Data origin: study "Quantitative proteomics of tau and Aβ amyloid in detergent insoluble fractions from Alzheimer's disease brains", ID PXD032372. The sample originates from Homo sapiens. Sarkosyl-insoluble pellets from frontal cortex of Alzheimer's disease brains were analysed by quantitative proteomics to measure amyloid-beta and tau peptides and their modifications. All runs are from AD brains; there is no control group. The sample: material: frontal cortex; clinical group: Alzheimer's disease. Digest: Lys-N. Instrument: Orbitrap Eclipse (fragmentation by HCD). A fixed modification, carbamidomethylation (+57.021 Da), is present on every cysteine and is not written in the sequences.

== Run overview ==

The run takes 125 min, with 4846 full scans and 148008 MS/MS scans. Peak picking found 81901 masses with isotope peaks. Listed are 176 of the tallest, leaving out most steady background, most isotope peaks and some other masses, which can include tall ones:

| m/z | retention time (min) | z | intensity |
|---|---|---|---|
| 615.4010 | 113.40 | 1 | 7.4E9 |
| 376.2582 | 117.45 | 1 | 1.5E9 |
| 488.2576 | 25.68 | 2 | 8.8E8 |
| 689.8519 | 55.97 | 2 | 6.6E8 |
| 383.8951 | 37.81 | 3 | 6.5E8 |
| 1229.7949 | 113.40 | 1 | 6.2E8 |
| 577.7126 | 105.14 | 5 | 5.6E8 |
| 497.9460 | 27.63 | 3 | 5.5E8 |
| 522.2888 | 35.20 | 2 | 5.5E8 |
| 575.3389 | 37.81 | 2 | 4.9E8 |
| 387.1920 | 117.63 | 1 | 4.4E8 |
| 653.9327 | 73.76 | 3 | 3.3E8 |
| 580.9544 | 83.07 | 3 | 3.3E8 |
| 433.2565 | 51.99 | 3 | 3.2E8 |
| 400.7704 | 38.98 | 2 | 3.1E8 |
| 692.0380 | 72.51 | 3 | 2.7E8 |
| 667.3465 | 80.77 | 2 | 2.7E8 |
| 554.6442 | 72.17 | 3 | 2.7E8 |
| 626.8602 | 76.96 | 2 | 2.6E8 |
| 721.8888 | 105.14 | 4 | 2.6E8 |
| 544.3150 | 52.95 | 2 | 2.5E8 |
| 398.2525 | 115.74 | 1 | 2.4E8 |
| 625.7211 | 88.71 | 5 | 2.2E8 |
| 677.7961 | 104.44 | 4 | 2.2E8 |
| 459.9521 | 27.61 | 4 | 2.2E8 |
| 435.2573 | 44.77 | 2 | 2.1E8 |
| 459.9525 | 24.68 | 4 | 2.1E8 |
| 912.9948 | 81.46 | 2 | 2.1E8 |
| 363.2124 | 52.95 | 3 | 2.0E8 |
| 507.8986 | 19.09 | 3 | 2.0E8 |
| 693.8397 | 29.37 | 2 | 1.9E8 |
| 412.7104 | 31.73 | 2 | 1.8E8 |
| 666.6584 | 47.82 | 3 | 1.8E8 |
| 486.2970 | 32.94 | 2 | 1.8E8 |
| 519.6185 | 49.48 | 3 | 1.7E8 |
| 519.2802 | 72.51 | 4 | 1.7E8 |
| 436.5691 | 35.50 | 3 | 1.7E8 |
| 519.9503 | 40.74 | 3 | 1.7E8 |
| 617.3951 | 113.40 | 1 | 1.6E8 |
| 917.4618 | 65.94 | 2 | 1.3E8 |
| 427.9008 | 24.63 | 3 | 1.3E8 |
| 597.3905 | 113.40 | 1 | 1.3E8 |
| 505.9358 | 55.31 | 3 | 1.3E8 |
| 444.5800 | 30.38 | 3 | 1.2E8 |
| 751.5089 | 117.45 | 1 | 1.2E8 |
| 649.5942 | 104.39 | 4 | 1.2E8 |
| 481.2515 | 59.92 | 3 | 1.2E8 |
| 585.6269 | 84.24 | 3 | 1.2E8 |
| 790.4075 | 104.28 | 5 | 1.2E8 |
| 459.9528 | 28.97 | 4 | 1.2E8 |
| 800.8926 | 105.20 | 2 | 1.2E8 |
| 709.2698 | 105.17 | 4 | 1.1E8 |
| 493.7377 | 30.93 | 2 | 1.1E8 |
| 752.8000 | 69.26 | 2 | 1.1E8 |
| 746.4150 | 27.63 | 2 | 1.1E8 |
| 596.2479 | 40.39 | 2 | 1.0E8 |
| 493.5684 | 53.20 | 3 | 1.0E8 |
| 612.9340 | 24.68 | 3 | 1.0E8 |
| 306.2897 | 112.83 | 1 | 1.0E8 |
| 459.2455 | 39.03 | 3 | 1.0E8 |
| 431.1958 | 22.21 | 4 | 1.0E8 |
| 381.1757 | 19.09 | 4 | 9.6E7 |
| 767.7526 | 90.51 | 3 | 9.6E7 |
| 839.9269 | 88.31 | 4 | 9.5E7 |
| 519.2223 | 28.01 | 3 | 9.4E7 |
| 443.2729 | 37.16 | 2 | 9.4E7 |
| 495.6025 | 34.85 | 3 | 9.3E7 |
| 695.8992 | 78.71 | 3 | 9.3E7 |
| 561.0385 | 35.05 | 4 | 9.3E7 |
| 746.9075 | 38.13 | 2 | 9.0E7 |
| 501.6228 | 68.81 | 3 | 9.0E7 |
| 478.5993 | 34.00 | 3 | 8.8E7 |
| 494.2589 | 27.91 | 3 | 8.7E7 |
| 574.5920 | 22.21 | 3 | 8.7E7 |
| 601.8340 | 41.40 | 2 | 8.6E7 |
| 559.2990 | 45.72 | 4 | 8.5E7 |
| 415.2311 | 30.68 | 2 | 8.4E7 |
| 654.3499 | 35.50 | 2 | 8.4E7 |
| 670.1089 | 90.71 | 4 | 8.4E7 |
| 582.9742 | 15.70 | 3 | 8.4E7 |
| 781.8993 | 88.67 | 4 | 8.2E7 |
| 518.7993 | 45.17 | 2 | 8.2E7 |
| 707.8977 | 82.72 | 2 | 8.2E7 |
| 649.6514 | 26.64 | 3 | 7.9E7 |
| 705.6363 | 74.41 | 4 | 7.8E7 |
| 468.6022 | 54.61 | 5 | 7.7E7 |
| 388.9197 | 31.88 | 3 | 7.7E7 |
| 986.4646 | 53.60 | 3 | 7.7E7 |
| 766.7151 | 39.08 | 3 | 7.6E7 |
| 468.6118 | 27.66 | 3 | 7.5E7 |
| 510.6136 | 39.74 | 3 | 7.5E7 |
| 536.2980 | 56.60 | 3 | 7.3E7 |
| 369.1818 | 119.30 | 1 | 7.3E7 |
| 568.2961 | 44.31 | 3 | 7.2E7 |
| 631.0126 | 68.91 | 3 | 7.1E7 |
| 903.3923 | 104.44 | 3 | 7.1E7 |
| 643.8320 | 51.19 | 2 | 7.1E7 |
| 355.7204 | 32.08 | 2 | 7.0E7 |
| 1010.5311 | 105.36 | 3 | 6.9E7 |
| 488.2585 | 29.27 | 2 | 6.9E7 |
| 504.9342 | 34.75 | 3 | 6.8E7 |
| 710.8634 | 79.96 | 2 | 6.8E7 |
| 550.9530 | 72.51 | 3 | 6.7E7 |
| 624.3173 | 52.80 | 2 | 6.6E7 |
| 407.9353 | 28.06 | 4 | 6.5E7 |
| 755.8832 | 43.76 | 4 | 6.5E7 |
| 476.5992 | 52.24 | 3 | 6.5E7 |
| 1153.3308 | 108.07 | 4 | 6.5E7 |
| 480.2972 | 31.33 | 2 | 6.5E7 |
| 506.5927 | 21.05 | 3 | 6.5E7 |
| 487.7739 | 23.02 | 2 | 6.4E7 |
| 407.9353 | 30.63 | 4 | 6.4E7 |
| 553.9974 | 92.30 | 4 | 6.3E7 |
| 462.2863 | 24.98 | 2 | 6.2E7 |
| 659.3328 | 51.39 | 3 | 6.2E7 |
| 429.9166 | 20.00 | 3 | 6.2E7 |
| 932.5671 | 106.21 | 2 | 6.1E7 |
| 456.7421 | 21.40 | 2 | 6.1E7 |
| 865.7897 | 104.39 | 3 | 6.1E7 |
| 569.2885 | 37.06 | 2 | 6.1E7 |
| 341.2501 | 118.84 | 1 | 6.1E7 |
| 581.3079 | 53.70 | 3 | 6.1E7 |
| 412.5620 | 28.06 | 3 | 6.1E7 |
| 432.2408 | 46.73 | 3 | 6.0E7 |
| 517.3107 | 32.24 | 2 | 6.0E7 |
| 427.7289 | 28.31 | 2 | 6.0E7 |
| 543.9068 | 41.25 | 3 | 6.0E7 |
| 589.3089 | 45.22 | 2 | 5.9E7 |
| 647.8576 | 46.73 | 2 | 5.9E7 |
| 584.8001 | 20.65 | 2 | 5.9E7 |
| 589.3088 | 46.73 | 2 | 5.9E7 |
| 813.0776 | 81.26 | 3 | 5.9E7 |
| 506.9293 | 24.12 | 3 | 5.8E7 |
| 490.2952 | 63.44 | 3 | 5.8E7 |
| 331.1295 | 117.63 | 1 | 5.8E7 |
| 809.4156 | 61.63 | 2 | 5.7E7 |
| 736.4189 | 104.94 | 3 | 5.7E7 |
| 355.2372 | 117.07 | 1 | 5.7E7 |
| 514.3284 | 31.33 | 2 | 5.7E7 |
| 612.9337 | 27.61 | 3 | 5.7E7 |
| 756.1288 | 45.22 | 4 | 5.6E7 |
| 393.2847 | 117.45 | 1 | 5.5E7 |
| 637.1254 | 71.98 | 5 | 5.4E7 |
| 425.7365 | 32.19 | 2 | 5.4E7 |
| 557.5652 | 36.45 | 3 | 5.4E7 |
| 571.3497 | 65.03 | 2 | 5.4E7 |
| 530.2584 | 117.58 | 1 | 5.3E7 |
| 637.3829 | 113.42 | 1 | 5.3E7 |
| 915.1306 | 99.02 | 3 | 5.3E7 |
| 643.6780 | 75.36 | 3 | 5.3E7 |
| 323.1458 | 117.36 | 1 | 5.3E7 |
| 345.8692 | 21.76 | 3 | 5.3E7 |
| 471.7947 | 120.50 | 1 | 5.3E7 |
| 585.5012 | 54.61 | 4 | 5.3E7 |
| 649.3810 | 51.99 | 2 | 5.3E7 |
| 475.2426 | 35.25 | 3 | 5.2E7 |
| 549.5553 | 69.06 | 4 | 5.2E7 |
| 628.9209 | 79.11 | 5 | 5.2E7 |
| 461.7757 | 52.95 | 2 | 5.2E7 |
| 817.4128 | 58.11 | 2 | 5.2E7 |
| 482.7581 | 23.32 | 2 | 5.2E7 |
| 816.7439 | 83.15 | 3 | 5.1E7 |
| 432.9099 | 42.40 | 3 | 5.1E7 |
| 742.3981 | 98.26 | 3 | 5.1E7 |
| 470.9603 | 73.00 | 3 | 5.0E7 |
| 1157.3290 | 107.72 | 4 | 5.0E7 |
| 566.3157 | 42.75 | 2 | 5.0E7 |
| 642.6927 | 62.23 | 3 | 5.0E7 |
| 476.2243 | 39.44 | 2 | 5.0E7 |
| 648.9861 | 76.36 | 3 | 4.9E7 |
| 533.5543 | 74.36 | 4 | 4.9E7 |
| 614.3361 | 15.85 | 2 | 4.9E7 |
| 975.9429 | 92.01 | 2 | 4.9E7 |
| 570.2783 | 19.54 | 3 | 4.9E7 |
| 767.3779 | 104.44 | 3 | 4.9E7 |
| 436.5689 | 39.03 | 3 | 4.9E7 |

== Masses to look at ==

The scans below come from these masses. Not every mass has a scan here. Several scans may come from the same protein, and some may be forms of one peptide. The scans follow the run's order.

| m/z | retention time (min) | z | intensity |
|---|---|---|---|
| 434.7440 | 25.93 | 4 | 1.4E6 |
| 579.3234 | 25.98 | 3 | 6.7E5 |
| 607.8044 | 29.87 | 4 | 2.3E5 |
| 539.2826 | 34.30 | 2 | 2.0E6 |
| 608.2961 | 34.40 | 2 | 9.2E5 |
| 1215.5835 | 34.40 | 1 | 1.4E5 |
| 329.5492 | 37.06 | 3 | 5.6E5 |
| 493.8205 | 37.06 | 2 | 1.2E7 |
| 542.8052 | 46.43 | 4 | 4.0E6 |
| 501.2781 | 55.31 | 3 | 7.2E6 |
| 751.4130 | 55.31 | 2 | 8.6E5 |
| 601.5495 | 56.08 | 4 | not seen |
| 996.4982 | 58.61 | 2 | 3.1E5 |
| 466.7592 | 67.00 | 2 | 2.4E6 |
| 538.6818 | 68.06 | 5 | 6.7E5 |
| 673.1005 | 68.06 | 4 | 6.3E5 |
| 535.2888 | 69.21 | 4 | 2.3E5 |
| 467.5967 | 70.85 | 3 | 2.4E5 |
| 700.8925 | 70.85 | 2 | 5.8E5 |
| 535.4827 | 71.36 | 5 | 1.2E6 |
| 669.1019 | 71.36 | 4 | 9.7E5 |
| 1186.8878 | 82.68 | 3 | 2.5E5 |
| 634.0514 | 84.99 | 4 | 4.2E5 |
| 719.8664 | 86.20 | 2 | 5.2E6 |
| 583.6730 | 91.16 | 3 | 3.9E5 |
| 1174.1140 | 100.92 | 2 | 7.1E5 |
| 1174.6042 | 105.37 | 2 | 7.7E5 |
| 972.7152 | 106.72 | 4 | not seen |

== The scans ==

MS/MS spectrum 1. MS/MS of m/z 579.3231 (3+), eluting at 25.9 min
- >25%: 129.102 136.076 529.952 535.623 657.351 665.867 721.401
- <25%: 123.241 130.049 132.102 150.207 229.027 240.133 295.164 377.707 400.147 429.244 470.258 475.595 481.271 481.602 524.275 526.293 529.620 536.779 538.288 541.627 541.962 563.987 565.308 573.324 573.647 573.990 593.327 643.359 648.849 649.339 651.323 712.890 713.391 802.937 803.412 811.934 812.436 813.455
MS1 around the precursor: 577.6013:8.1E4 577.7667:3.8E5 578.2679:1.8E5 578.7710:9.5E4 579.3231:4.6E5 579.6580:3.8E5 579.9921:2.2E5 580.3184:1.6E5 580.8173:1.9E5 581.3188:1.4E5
Peptide candidates: {"KNRAGSSRQSIQKYI": "90%"}
Protein: Histone H1.0 (H1-0, P07305)
Fragment ions: 132.102 -> y1 | 136.076 -> imm Y | 295.164 -> y2 | 429.244 -> b8²⁺ | 536.779 -> b10²⁺ | 573.324 -> p-H2O³⁺ | 573.647 -> p-NH3³⁺ | 593.327 -> b11²⁺ | 648.849 -> b12-NH3²⁺ | 657.351 -> b12²⁺ | 712.890 -> b13-NH3²⁺ | 713.391 -> b13-NH3²⁺+i | 721.401 -> b13²⁺ | 802.937 -> b14²⁺

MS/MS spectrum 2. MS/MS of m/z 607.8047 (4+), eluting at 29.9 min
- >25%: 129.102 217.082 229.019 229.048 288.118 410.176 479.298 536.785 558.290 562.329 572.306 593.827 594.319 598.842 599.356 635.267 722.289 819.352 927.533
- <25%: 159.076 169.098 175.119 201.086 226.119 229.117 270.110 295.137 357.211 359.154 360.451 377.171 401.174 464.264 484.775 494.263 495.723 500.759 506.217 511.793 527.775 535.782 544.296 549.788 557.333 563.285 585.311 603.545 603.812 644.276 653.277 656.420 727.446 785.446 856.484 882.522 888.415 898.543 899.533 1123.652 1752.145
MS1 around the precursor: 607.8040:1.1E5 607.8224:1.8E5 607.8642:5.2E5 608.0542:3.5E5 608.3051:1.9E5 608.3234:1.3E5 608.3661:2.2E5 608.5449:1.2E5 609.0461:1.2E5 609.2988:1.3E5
Peptide candidates: {"KKLIAGAESPQPASGSSPSEEDRS": "90%"}
Protein: Protein kinase C epsilon type (PRKCE, Q02156)
Fragment ions: 129.102 -> b2²⁺ | 270.110 -> internal AES-H2O | 288.118 -> internal AES | 359.154 -> internal SSPS | 377.171 -> y3 | 401.174 -> y7-H2O²⁺ | 410.176 -> y7²⁺ | 506.217 -> y4 | 562.329 -> b11²⁺ | 603.545 -> p-NH3⁴⁺ | 635.267 -> y5 | 644.276 -> y13-H2O²⁺ | 653.277 -> y13²⁺ | 722.289 -> y6 | 819.352 -> y7 | 898.543 -> b9 | 1123.652 -> b11

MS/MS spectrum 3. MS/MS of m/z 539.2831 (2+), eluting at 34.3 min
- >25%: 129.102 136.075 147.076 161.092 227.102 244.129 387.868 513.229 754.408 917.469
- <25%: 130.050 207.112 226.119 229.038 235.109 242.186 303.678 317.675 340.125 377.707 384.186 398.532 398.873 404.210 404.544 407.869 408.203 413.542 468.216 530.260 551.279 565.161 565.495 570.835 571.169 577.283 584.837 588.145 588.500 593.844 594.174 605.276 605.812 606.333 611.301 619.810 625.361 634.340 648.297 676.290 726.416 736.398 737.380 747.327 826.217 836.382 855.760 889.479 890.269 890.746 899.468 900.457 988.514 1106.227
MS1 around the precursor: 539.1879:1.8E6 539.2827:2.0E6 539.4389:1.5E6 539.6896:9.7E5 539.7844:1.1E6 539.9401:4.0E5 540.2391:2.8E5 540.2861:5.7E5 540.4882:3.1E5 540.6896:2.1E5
Peptide candidates: {"KIPTGQEYAA": "99%"}
Protein: Calcium/calmodulin-dependent protein kinase type II subunit delta (CAMK2D, Q13557)
Fragment ions: 136.075 -> imm Y | 161.092 -> y2 | 242.186 -> b2 | 377.707 -> b7²⁺ | 384.186 -> internal PTGQ | 513.229 -> internal PTGQE | 625.361 -> b6 | 676.290 -> internal PTGQEY | 726.416 -> a7 | 736.398 -> b7-H2O | 737.380 -> b7-NH3 | 754.408 -> b7 | 836.382 -> y8 | 889.479 -> a8 | 899.468 -> b8-H2O | 917.469 -> b8 | 988.514 -> b9

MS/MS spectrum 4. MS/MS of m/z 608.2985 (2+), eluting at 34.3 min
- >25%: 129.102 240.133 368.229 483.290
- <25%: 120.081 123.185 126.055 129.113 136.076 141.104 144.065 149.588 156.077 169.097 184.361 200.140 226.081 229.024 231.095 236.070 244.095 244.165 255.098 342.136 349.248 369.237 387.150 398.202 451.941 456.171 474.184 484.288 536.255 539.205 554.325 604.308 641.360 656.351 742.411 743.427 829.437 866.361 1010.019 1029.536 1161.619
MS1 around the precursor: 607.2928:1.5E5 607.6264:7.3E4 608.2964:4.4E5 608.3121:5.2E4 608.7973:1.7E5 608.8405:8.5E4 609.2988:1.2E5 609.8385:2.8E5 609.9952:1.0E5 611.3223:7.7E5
Peptide candidates: {"(+42.01)-TENSTSAPAAKP": "99%"}
Protein: Histone H1.0 (H1-0, P07305)
Fragment ions: 144.065 -> b1 | 240.133 -> internal APA | 244.165 -> y2 | 255.098 -> b2-H2O | 368.229 -> y4-H2O | 387.150 -> b3 | 456.171 -> b4-H2O | 474.184 -> b4 | 483.290 -> y5 | 554.325 -> y6 | 641.360 -> y7 | 742.411 -> y8 | 829.437 -> y9

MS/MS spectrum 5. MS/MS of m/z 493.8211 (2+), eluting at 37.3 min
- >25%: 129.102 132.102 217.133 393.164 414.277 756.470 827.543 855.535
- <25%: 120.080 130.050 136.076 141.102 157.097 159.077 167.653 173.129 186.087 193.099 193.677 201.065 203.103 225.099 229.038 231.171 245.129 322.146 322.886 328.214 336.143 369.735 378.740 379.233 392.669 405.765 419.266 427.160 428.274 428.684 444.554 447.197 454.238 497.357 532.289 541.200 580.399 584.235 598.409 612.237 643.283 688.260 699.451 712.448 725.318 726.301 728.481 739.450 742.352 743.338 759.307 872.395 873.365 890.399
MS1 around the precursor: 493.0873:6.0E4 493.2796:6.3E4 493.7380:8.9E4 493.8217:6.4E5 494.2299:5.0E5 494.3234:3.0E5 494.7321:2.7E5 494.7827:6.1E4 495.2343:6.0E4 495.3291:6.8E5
Peptide candidates: {"KRLVTTGVL": "99%"}
Protein: Histone H1.0 (H1-0, P07305)
Fragment ions: 132.102 -> y1 | 231.171 -> y2 | 369.735 -> b7-H2O²⁺ | 378.740 -> b7²⁺ | 419.266 -> b8-H2O²⁺ | 428.274 -> b8²⁺ | 497.357 -> b4 | 580.399 -> b5-H2O | 598.409 -> b5 | 699.451 -> b6 | 728.481 -> a7 | 739.450 -> b7-NH3 | 756.470 -> b7 | 827.543 -> a8 | 855.535 -> b8

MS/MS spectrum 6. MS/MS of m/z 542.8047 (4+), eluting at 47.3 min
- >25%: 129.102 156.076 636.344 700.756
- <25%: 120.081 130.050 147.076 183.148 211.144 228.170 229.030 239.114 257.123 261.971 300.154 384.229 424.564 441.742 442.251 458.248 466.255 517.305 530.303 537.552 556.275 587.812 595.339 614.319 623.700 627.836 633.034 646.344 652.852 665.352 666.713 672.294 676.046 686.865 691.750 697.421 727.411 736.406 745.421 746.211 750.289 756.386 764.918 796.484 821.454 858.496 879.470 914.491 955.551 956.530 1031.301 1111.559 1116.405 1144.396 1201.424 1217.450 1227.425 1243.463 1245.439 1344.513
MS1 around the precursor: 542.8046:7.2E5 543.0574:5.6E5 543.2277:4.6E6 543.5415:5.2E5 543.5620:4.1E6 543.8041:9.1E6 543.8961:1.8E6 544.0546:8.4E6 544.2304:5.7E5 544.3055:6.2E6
Peptide candidates: {"KVLADLGVTPDKITNSGQRR": "90%"}
Protein: Protein kinase C epsilon type (PRKCE, Q02156)
Fragment ions: 211.144 -> b2-NH3 | 228.170 -> b2 | 300.154 -> internal LAD | 424.564 -> y11³⁺ | 442.251 -> y3-NH3 | 458.248 -> y12³⁺ | 466.255 -> y8²⁺ | 530.303 -> y9²⁺ | 587.812 -> y10²⁺ | 627.836 -> y11-NH3²⁺ | 636.344 -> y11²⁺ | 686.865 -> y12²⁺ | 697.421 -> b7 | 736.406 -> y13²⁺ | 756.386 -> y14-NH3²⁺ | 764.918 -> y14²⁺ | 796.484 -> b8 | 821.454 -> y15²⁺ | 914.491 -> y17²⁺

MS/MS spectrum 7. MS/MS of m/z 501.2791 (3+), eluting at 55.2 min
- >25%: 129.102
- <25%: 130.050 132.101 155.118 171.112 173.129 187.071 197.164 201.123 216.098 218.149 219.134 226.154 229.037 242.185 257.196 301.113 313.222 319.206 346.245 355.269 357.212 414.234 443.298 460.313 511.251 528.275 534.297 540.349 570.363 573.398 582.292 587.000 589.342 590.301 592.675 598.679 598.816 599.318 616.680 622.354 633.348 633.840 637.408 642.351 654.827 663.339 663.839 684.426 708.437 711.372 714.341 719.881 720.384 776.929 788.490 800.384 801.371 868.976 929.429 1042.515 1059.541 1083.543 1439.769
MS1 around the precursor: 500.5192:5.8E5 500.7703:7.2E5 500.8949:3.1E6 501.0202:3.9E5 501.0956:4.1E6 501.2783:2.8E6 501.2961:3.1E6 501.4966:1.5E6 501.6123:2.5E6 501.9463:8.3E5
Peptide candidates: {"KVGENADSQIKLSI": "99%"}
Protein: Histone H1.0 (H1-0, P07305)
Fragment ions: 132.101 -> y1 | 201.123 -> y2-H2O | 219.134 -> y2 | 257.196 -> a3 | 301.113 -> internal GEN | 355.269 -> internal IKL | 414.234 -> b4 | 460.313 -> y4 | 511.251 -> b5-NH3 | 528.275 -> b5 | 573.398 -> y5 | 582.292 -> b6-NH3 | 599.318 -> b6 | 633.348 -> b12-H2O²⁺ | 633.840 -> b12-NH3²⁺ | 642.351 -> b12²⁺ | 684.426 -> y6-NH3 | 714.341 -> b7 | 788.490 -> y7 | 801.371 -> b8 | 929.429 -> b9 | 1042.515 -> b10

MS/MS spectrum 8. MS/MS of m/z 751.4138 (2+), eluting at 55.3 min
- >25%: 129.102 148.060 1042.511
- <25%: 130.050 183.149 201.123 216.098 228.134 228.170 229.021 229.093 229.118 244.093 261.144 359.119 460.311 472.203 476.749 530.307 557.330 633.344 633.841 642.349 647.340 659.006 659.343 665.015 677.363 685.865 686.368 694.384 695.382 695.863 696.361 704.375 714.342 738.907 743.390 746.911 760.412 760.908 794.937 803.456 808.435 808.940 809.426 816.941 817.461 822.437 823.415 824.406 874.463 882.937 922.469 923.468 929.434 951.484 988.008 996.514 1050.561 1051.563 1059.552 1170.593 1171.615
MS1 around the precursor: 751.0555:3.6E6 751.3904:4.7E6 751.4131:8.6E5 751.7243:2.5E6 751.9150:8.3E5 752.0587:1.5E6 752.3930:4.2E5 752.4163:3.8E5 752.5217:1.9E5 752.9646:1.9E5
Same neutral mass as scan 7, in a different charge state and at about the same time. The peaks in common include that scan's b7, b9, b10, b12²⁺ and y4.
Peptide candidates: {"KVGENADSQIKLSI": "99%"}
Protein: Histone H1.0 (H1-0, P07305)
Fragment ions: 201.123 -> y2-H2O | 228.170 -> b2 | 460.311 -> y4 | 633.344 -> b12-H2O²⁺ | 633.841 -> b12-NH3²⁺ | 642.349 -> b12²⁺ | 685.865 -> b13²⁺ | 714.342 -> b7 | 929.434 -> b9 | 1042.511 -> b10
Looks chimeric with: KVSELHQEVKNNLLNEDLE/3 at m/z 751.06, with 148.060 -> y1 | 261.144 -> y2 | 557.330 -> b5 | 694.384 -> b6 | 951.484 -> b8 | 1050.561 -> b9

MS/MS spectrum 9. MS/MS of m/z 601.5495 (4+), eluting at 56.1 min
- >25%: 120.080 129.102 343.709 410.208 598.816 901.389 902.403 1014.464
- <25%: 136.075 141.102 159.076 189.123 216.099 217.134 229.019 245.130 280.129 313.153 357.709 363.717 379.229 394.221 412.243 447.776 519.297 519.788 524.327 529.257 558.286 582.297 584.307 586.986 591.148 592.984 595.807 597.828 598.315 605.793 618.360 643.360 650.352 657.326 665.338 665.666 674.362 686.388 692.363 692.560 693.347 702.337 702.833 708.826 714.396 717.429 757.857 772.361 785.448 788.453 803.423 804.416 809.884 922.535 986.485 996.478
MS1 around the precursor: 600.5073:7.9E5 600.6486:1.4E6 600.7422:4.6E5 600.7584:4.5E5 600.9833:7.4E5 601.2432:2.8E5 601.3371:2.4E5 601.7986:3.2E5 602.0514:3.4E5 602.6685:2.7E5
Peptide candidates: {"KRLGCVASQN(+0.98)GEDAIKQHPFF": "90%"}
Protein: Protein kinase C epsilon type (PRKCE, Q02156)
Fragment ions: 120.080 -> imm F | 313.153 -> y2 | 357.709 -> b6²⁺ | 410.208 -> y3 | 529.257 -> y4-H2O | 558.286 -> b10²⁺ | 598.315 -> b5-NH3 | 665.338 -> b18³⁺ | 665.666 -> b18³⁺+i | 702.337 -> y12²⁺ | 702.833 -> y12²⁺+i | 708.826 -> b13²⁺ | 714.396 -> b6 | 757.857 -> y13-NH3²⁺ | 785.448 -> b7 | 803.423 -> y6 | 809.884 -> y14²⁺

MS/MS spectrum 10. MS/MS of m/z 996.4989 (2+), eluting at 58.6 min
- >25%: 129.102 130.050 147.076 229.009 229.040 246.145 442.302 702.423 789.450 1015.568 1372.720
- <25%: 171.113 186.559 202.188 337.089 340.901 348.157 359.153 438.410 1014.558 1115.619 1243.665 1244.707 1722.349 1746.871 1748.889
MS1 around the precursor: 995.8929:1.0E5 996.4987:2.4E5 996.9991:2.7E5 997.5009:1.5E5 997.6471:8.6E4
Peptide candidates: {"KLLSPYSPQTQETDSAVQ": "99%"}
Protein: Disco-interacting protein 2 homolog B (DIP2B, Q9P265)
Fragment ions: 130.050 -> y1-NH3 | 147.076 -> y1 | 171.113 -> internal AV | 246.145 -> y2 | 348.157 -> internal SPY | 442.302 -> b4 | 702.423 -> b6 | 789.450 -> b7 | 1014.558 -> b9 | 1015.568 -> b9+i | 1115.619 -> b10 | 1243.665 -> b11 | 1372.720 -> b12 | 1746.871 -> b16

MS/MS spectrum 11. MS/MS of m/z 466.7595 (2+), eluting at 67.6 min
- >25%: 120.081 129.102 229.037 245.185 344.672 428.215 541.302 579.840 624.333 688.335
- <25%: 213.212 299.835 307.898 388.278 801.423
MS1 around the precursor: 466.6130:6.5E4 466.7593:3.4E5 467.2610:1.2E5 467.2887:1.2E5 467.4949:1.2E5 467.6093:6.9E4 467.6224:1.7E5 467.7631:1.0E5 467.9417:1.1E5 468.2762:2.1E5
Peptide candidates: {"SKPDIM(+15.99)II": "50%", "KSDPIM(+15.99)LL": "35%"}
More than one peptide fits the precursor and some of the fragments.
Fragment ions for the first candidate: 245.185 -> y2 | 344.672 -> b6²⁺ | 428.215 -> b4 | 541.302 -> b5 | 624.333 -> b6-CH4SO | 688.335 -> b6 | 801.423 -> b7

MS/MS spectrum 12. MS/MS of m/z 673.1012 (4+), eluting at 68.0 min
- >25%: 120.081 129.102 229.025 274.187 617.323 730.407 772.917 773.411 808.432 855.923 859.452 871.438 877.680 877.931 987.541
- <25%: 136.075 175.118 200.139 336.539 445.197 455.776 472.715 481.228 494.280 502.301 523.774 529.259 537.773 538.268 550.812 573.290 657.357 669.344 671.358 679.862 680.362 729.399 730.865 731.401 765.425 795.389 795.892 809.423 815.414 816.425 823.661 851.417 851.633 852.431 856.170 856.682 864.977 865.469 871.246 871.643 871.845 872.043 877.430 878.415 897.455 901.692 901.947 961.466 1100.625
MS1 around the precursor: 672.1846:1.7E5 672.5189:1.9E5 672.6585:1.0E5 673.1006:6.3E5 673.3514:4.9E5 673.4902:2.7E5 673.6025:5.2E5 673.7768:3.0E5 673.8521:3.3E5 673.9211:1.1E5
Peptide candidates: {"KDRM(+15.99)VNSNLASVEELKEIDVEVR": "99%"}
Protein: Pyruvate dehydrogenase E1 component subunit alpha, somatic form, mitochondrial (PDHA1, P08559)
Fragment ions: 175.118 -> y1 | 274.187 -> y2 | 472.715 -> b8-NH3²⁺ | 481.228 -> b8²⁺ | 494.280 -> y8²⁺ | 502.301 -> y4 | 529.259 -> b4-H2O | 537.773 -> b9²⁺ | 550.812 -> y9²⁺ | 573.290 -> b10²⁺ | 617.323 -> y5 | 671.358 -> y11-NH3²⁺ | 679.862 -> y11²⁺ | 680.362 -> y11²⁺+i | 729.399 -> y12²⁺ | 730.407 -> y6 | 730.865 -> b13²⁺ | 772.917 -> y13²⁺ | 795.389 -> b14²⁺ | 795.892 -> b14²⁺+i | 808.432 -> y14²⁺ | 859.452 -> y7 | 864.977 -> y15²⁺ | 897.455 -> b8-CH4SO | 961.466 -> b8 | 987.541 -> y8 | 1100.625 -> y9

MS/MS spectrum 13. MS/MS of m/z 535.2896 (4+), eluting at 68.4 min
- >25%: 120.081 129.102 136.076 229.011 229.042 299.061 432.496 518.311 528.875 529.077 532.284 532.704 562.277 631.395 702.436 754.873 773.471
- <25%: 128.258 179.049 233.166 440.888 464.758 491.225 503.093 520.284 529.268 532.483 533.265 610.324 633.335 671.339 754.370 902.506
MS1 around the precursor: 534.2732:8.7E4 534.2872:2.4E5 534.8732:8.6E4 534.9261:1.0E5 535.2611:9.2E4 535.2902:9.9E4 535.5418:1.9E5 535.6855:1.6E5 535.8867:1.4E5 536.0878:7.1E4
Peptide candidates: {"KVDDDRKHEIEAAIVRIM": "90%"}
Protein: Cullin-3 (CUL3, Q13618)
Fragment ions: 518.311 -> y4 | 562.277 -> b9²⁺ | 631.395 -> y5 | 702.436 -> y6 | 754.370 -> b13²⁺ | 754.873 -> b13²⁺+i | 773.471 -> y7 | 902.506 -> y8

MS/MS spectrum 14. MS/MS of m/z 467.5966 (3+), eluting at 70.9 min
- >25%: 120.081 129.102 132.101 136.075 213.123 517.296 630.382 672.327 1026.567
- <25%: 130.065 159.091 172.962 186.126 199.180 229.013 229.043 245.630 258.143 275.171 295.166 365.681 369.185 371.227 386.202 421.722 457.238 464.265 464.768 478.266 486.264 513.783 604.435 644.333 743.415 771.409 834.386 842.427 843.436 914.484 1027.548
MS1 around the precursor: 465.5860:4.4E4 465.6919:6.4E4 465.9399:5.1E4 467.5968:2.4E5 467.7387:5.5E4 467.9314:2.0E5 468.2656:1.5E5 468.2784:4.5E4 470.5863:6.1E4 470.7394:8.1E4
Peptide candidates: {"KEIDWVLLEQK": "99%"}
Protein: Protein kinase C epsilon type (PRKCE, Q02156)
Fragment ions: 129.102 -> y1-H2O | 159.091 -> imm W | 258.143 -> b2 | 275.171 -> y2 | 371.227 -> b3 | 386.202 -> b6²⁺ | 486.264 -> b4 | 517.296 -> y4 | 630.382 -> y5 | 644.333 -> a5 | 672.327 -> b5 | 771.409 -> b6

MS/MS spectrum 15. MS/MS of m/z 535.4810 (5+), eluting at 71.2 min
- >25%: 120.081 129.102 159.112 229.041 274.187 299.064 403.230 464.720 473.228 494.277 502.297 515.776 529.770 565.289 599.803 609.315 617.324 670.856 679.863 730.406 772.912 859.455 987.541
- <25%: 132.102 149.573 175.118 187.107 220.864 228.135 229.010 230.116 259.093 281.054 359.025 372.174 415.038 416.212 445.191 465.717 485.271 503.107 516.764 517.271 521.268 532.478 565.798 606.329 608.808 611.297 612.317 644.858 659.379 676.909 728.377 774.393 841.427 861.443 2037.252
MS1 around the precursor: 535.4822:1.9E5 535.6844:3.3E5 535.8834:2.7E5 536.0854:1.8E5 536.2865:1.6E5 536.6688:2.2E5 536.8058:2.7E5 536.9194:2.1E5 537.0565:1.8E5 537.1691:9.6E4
Relative to scan 12, this peptide measures about 16.01 Da lighter. The peaks in common include that scan's y4, y5, y6, y7, y8, y8²⁺, y11²⁺ and y13²⁺. Shifted by that mass, divided by the ion's charge: that scan's b8²⁺ to 473.228, b9²⁺ to 529.770, b10²⁺ to 565.289.
Peptide candidates: {"KDRMVNSNLASVEELKEIDVEVR": "99%"}
Protein: Pyruvate dehydrogenase E1 component subunit alpha, somatic form, mitochondrial (PDHA1, P08559)
Fragment ions: 159.112 -> internal SV-CO | 175.118 -> y1 | 187.107 -> internal SV | 228.135 -> internal NL | 259.093 -> internal EE | 274.187 -> y2 | 372.174 -> internal EEL | 403.230 -> y3 | 416.212 -> b7²⁺ | 445.191 -> internal SVEE | 464.720 -> b8-NH3²⁺ | 473.228 -> b8²⁺ | 485.271 -> y4-NH3 | 494.277 -> y8²⁺ | 502.297 -> y4 | 521.268 -> b9-NH3²⁺ | 529.770 -> b9²⁺ | 565.289 -> b10²⁺ | 599.803 -> b11-H2O²⁺ | 606.329 -> y10-H2O²⁺ | 608.808 -> b11²⁺ | 609.315 -> b11²⁺+i | 612.317 -> b5-H2O | 617.324 -> y5 | 670.856 -> y11-H2O²⁺ | 679.863 -> y11²⁺ | 730.406 -> y6 | 772.912 -> y13²⁺ | 841.427 -> y7-H2O | 859.455 -> y7 | 987.541 -> y8

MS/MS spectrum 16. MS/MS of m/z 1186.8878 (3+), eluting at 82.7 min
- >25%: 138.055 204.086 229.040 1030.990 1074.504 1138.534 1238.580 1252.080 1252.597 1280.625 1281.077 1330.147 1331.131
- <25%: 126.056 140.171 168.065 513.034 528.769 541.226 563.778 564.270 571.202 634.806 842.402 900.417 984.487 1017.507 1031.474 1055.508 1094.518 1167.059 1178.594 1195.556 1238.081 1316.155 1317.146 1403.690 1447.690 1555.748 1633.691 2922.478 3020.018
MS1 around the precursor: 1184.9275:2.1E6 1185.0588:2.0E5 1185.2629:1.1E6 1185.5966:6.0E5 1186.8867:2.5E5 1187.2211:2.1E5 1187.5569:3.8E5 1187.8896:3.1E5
Peptide candidates: {"KQQEEAQAAAAAASAESRDFSGAGGIGVFSESSSVAS": "90%"}
Protein: Sodium channel protein type 2 subunit alpha (SCN2A, Q99250)
Fragment ions: 563.778 -> b11²⁺ | 634.806 -> b13²⁺ | 842.402 -> b7 | 984.487 -> b9 | 1030.990 -> b20²⁺ | 1055.508 -> b10 | 1074.504 -> b21²⁺ | 1094.518 -> b22-NH3²⁺ | 1138.534 -> b23²⁺ | 1167.059 -> b24²⁺ | 1195.556 -> b25²⁺ | 1252.080 -> b26²⁺ | 1252.597 -> y27²⁺ | 1280.625 -> b27²⁺ | 1330.147 -> b28²⁺ | 1403.690 -> b29²⁺ | 1555.748 -> b16

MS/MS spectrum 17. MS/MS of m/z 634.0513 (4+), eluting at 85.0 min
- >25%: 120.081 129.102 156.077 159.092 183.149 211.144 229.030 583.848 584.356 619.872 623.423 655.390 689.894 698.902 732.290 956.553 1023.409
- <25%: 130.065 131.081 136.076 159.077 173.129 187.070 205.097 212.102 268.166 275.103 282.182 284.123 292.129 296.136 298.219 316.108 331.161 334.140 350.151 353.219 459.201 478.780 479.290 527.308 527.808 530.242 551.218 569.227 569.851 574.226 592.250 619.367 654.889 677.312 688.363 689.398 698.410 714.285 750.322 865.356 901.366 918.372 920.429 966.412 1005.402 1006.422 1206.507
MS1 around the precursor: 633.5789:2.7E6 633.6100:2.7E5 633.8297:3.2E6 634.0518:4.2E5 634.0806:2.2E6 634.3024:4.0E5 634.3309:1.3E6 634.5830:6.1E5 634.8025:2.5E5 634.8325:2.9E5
Peptide candidates: {"KSDPFLVFYRSNEDGTFTICH": "90%"}
Protein: Copine-5 (CPNE5, Q9HCH3) (or a close relative)
Fragment ions: 120.081 -> imm F | 136.076 -> imm Y | 156.077 -> y1 | 316.108 -> y2 | 331.161 -> b3 | 530.242 -> y4 | 677.312 -> y5 | 688.363 -> b6 | 865.356 -> y14-NH3²⁺ | 920.429 -> b16-NH3²⁺
Looks chimeric with: KKGPLVFGEPIAASLGTDGTHYWS/4 at m/z 633.58, with 292.129 -> y2 | 592.250 -> y4 | 623.423 -> b6 | 750.322 -> y6 | 956.553 -> b9

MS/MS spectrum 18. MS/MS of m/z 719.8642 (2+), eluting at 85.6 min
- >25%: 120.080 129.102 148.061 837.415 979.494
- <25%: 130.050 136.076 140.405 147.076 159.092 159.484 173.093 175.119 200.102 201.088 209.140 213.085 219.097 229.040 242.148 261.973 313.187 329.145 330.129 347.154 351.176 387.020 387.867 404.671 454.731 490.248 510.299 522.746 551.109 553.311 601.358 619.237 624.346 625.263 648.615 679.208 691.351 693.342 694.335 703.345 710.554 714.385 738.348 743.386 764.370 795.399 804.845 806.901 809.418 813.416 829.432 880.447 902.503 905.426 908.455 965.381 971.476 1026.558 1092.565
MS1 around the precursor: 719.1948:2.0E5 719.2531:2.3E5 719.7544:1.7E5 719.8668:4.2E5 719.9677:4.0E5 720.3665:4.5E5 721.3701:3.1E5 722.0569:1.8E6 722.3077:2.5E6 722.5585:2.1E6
Peptide candidates: {"KYSDMIVAAIQAE": "99%"}
Protein: Histone H1.0 (H1-0, P07305)
Fragment ions: 130.050 -> y1-H2O | 136.076 -> imm Y | 148.061 -> y1 | 201.088 -> y2-H2O | 219.097 -> y2 | 242.148 -> internal VAA | 313.187 -> internal AIQ | 329.145 -> y3-H2O | 330.129 -> y3-NH3 | 347.154 -> y3 | 454.731 -> b8²⁺ | 490.248 -> b9²⁺ | 625.263 -> b5 | 738.348 -> b6 | 809.418 -> a7 | 837.415 -> b7 | 908.455 -> b8 | 979.494 -> b9 | 1092.565 -> b10

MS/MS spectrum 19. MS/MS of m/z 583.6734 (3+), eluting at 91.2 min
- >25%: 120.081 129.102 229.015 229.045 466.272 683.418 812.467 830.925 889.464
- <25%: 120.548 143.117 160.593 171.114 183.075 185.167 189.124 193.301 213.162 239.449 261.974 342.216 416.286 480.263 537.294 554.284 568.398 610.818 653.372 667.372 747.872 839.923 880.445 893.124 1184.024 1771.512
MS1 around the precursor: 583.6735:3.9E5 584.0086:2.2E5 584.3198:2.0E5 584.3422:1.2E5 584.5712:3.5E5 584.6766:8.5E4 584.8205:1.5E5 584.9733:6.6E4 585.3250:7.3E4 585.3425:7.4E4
Peptide candidates: {"KRLGLDEFNFIKVLG": "99%"}
Protein: Protein kinase C epsilon type (PRKCE, Q02156)
Fragment ions: 120.081 -> imm F | 171.114 -> y2-H2O | 189.124 -> y2 | 342.216 -> b6²⁺ | 416.286 -> y4 | 480.263 -> b8²⁺ | 537.294 -> b9²⁺ | 568.398 -> b5 | 610.818 -> b10²⁺ | 667.372 -> b11²⁺ | 683.418 -> b6 | 812.467 -> b7

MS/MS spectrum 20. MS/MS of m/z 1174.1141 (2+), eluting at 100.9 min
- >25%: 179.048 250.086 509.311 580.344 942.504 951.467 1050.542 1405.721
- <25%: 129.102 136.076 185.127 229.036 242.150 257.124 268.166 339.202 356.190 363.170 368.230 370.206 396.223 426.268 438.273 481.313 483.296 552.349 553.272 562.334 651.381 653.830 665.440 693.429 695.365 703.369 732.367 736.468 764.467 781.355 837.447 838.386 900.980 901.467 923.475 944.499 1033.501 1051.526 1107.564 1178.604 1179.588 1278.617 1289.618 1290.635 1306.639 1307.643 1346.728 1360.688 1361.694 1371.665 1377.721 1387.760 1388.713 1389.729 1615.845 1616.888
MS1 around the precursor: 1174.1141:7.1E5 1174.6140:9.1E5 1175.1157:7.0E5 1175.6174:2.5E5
Peptide candidates: {"KNFYGGNGIVGAQVPLGAGIALAC": "99%"}
Protein: Pyruvate dehydrogenase E1 component subunit alpha, somatic form, mitochondrial (PDHA1, P08559)
Fragment ions: 136.076 -> imm Y | 179.048 -> y1 | 185.127 -> internal IA | 242.150 -> internal LGA | 250.086 -> y2 | 257.124 -> internal GAQ | 268.166 -> internal PLG | 339.202 -> internal PLGA | 356.190 -> internal VGAQ | 363.170 -> y3 | 396.223 -> internal AQVP | 438.273 -> internal QVPL | 509.311 -> internal PLGAGI | 553.272 -> b4 | 653.830 -> b13²⁺ | 703.369 -> b14²⁺ | 732.367 -> y8 | 781.355 -> b7 | 838.386 -> b8 | 900.980 -> b19²⁺ | 923.475 -> a9 | 942.504 -> y10 | 951.467 -> b9 | 1033.501 -> b10-NH3 | 1050.542 -> b10 | 1107.564 -> b11 | 1178.604 -> b12 | 1289.618 -> b13-NH3 | 1306.639 -> b13 | 1307.643 -> b13+i | 1377.721 -> a14 | 1388.713 -> b14-NH3 | 1405.721 -> b14 | 1615.845 -> b16

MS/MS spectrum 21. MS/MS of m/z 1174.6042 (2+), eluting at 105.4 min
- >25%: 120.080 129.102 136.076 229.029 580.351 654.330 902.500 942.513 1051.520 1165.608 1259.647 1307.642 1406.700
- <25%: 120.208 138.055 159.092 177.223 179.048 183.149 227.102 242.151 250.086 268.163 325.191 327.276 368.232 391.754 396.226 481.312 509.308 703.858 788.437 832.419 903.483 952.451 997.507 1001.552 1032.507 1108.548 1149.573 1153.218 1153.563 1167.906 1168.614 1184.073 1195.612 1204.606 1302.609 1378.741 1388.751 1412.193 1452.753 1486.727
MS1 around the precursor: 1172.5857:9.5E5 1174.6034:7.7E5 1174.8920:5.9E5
Relative to scan 20, the neutral mass is about 0.98 Da heavier. Shared peaks include that scan's y1, y2 and y10. Shifted by that mass, divided by the ion's charge: scan 20's b9 to 952.451, b10 to 1051.520, b11 to 1108.548, b13 to 1307.642, b13²⁺ to 654.330.
Peptide candidates: {"KNFYGGN(+0.98)GIVGAQVPLGAGIALAC": "70%", "KN(+0.98)FYGGNGIVGAQVPLGAGIALAC": "20%"}
Too few site-determining ions to place the modification firmly.
Protein: Pyruvate dehydrogenase E1 component subunit alpha, somatic form, mitochondrial (PDHA1, P08559)
Fragment ions for the first candidate: 120.080 -> imm F | 136.076 -> imm Y | 179.048 -> y1 | 242.151 -> internal LGA | 250.086 -> y2 | 268.163 -> internal PLG | 396.226 -> internal AQVP | 509.308 -> internal PLGAGI | 654.330 -> b13²⁺ | 703.858 -> b14²⁺ | 942.513 -> y10 | 952.451 -> b9 | 1051.520 -> b10 | 1108.548 -> b11 | 1165.608 -> p-H2O²⁺ | 1307.642 -> b13 | 1406.700 -> b14 | 1486.727 -> b15-NH3

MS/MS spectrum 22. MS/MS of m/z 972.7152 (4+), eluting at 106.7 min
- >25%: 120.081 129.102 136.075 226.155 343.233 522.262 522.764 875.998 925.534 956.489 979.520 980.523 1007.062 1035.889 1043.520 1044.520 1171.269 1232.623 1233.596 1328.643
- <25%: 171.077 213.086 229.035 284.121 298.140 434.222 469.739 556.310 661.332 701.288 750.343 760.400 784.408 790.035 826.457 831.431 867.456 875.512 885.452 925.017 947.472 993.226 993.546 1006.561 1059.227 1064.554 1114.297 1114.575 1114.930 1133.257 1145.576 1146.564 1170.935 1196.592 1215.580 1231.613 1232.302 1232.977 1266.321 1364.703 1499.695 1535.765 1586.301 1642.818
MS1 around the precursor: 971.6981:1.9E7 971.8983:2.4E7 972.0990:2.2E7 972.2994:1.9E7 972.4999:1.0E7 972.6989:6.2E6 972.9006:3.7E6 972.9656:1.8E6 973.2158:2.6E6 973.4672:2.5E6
Peptide candidates: {"KICDPGLTAFEPEALGNLVEGMDFHRFYFENALS": "60%"}
Protein: Calcium/calmodulin-dependent protein kinase type II subunit delta (CAMK2D, Q13557), if the peptide is right
Fragment ions: 120.081 -> imm F | 136.075 -> imm Y | 434.222 -> b8-H2O²⁺ | 469.739 -> b9-H2O²⁺ | 784.408 -> b7 | 867.456 -> b8-H2O | 885.452 -> b8 | 956.489 -> b9 | 1146.564 -> y9 | 1215.580 -> y21²⁺ | 1328.643 -> y23²⁺ | 1642.818 -> b15

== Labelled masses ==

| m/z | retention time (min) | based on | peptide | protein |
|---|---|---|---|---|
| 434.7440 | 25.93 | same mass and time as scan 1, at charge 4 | KNRAGSSRQSIQKYI | H1-0 |
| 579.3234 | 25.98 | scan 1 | KNRAGSSRQSIQKYI | H1-0 |
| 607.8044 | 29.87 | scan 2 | KKLIAGAESPQPASGSSPSEEDRS | PRKCE |
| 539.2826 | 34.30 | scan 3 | KIPTGQEYAA | CAMK2D |
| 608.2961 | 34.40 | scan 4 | (+42.01)-TENSTSAPAAKP | H1-0 |
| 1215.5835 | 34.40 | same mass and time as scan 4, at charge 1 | (+42.01)-TENSTSAPAAKP | H1-0 |
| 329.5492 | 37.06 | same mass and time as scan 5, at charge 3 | KRLVTTGVL | H1-0 |
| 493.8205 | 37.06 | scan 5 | KRLVTTGVL | H1-0 |
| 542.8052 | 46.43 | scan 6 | KVLADLGVTPDKITNSGQRR | PRKCE |
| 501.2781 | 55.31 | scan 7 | KVGENADSQIKLSI | H1-0 |
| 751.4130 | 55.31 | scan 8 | KVGENADSQIKLSI | H1-0 |
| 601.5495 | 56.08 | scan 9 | KRLGCVASQN(+0.98)GEDAIKQHPFF | PRKCE |
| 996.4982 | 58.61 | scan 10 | KLLSPYSPQTQETDSAVQ | DIP2B |
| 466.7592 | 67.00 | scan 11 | SKPDIM(+15.99)II (uncertain) | - |
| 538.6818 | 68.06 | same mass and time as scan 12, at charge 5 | KDRM(+15.99)VNSNLASVEELKEIDVEVR | PDHA1 |
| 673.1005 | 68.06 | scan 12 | KDRM(+15.99)VNSNLASVEELKEIDVEVR | PDHA1 |
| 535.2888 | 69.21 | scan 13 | KVDDDRKHEIEAAIVRIM | CUL3 |
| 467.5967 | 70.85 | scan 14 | KEIDWVLLEQK | PRKCE |
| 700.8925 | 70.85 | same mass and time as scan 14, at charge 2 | KEIDWVLLEQK | PRKCE |
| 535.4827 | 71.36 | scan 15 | KDRMVNSNLASVEELKEIDVEVR | PDHA1 |
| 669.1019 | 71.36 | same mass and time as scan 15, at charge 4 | KDRMVNSNLASVEELKEIDVEVR | PDHA1 |
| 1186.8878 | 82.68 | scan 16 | KQQEEAQAAAAAASAESRDFSGAGGIGVFSESSSVAS | SCN2A |
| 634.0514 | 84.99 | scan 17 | KSDPFLVFYRSNEDGTFTICH | CPNE5 (or a close relative) |
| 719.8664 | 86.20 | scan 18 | KYSDMIVAAIQAE | H1-0 |
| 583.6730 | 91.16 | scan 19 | KRLGLDEFNFIKVLG | PRKCE |
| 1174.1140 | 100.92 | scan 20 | KNFYGGNGIVGAQVPLGAGIALAC | PDHA1 |
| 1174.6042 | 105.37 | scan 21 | KNFYGGN(+0.98)GIVGAQVPLGAGIALAC (site uncertain) | PDHA1 |
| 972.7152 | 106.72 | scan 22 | KICDPGLTAFEPEALGNLVEGMDFHRFYFENALS (uncertain) | CAMK2D, if the peptide is right |

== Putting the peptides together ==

- Scans 1, 4, 5, 7, 8 and 18: 5 peptides of Histone H1.0 (H1-0, P07305). These scans cover residues 2-13, 27-54 and 59-81 of its 194 residues.
- Scans 2, 6, 9, 14 and 19: 5 peptides of Protein kinase C epsilon type (PRKCE, Q02156). These scans cover residues 301-344, 401-415 and 648-679 of its 737 residues.
- Scans 12, 15, 20 and 21: 2 peptides of Pyruvate dehydrogenase E1 component subunit alpha, somatic form, mitochondrial (PDHA1, P08559). These scans cover residues 158-181 and 321-343 of its 390 residues.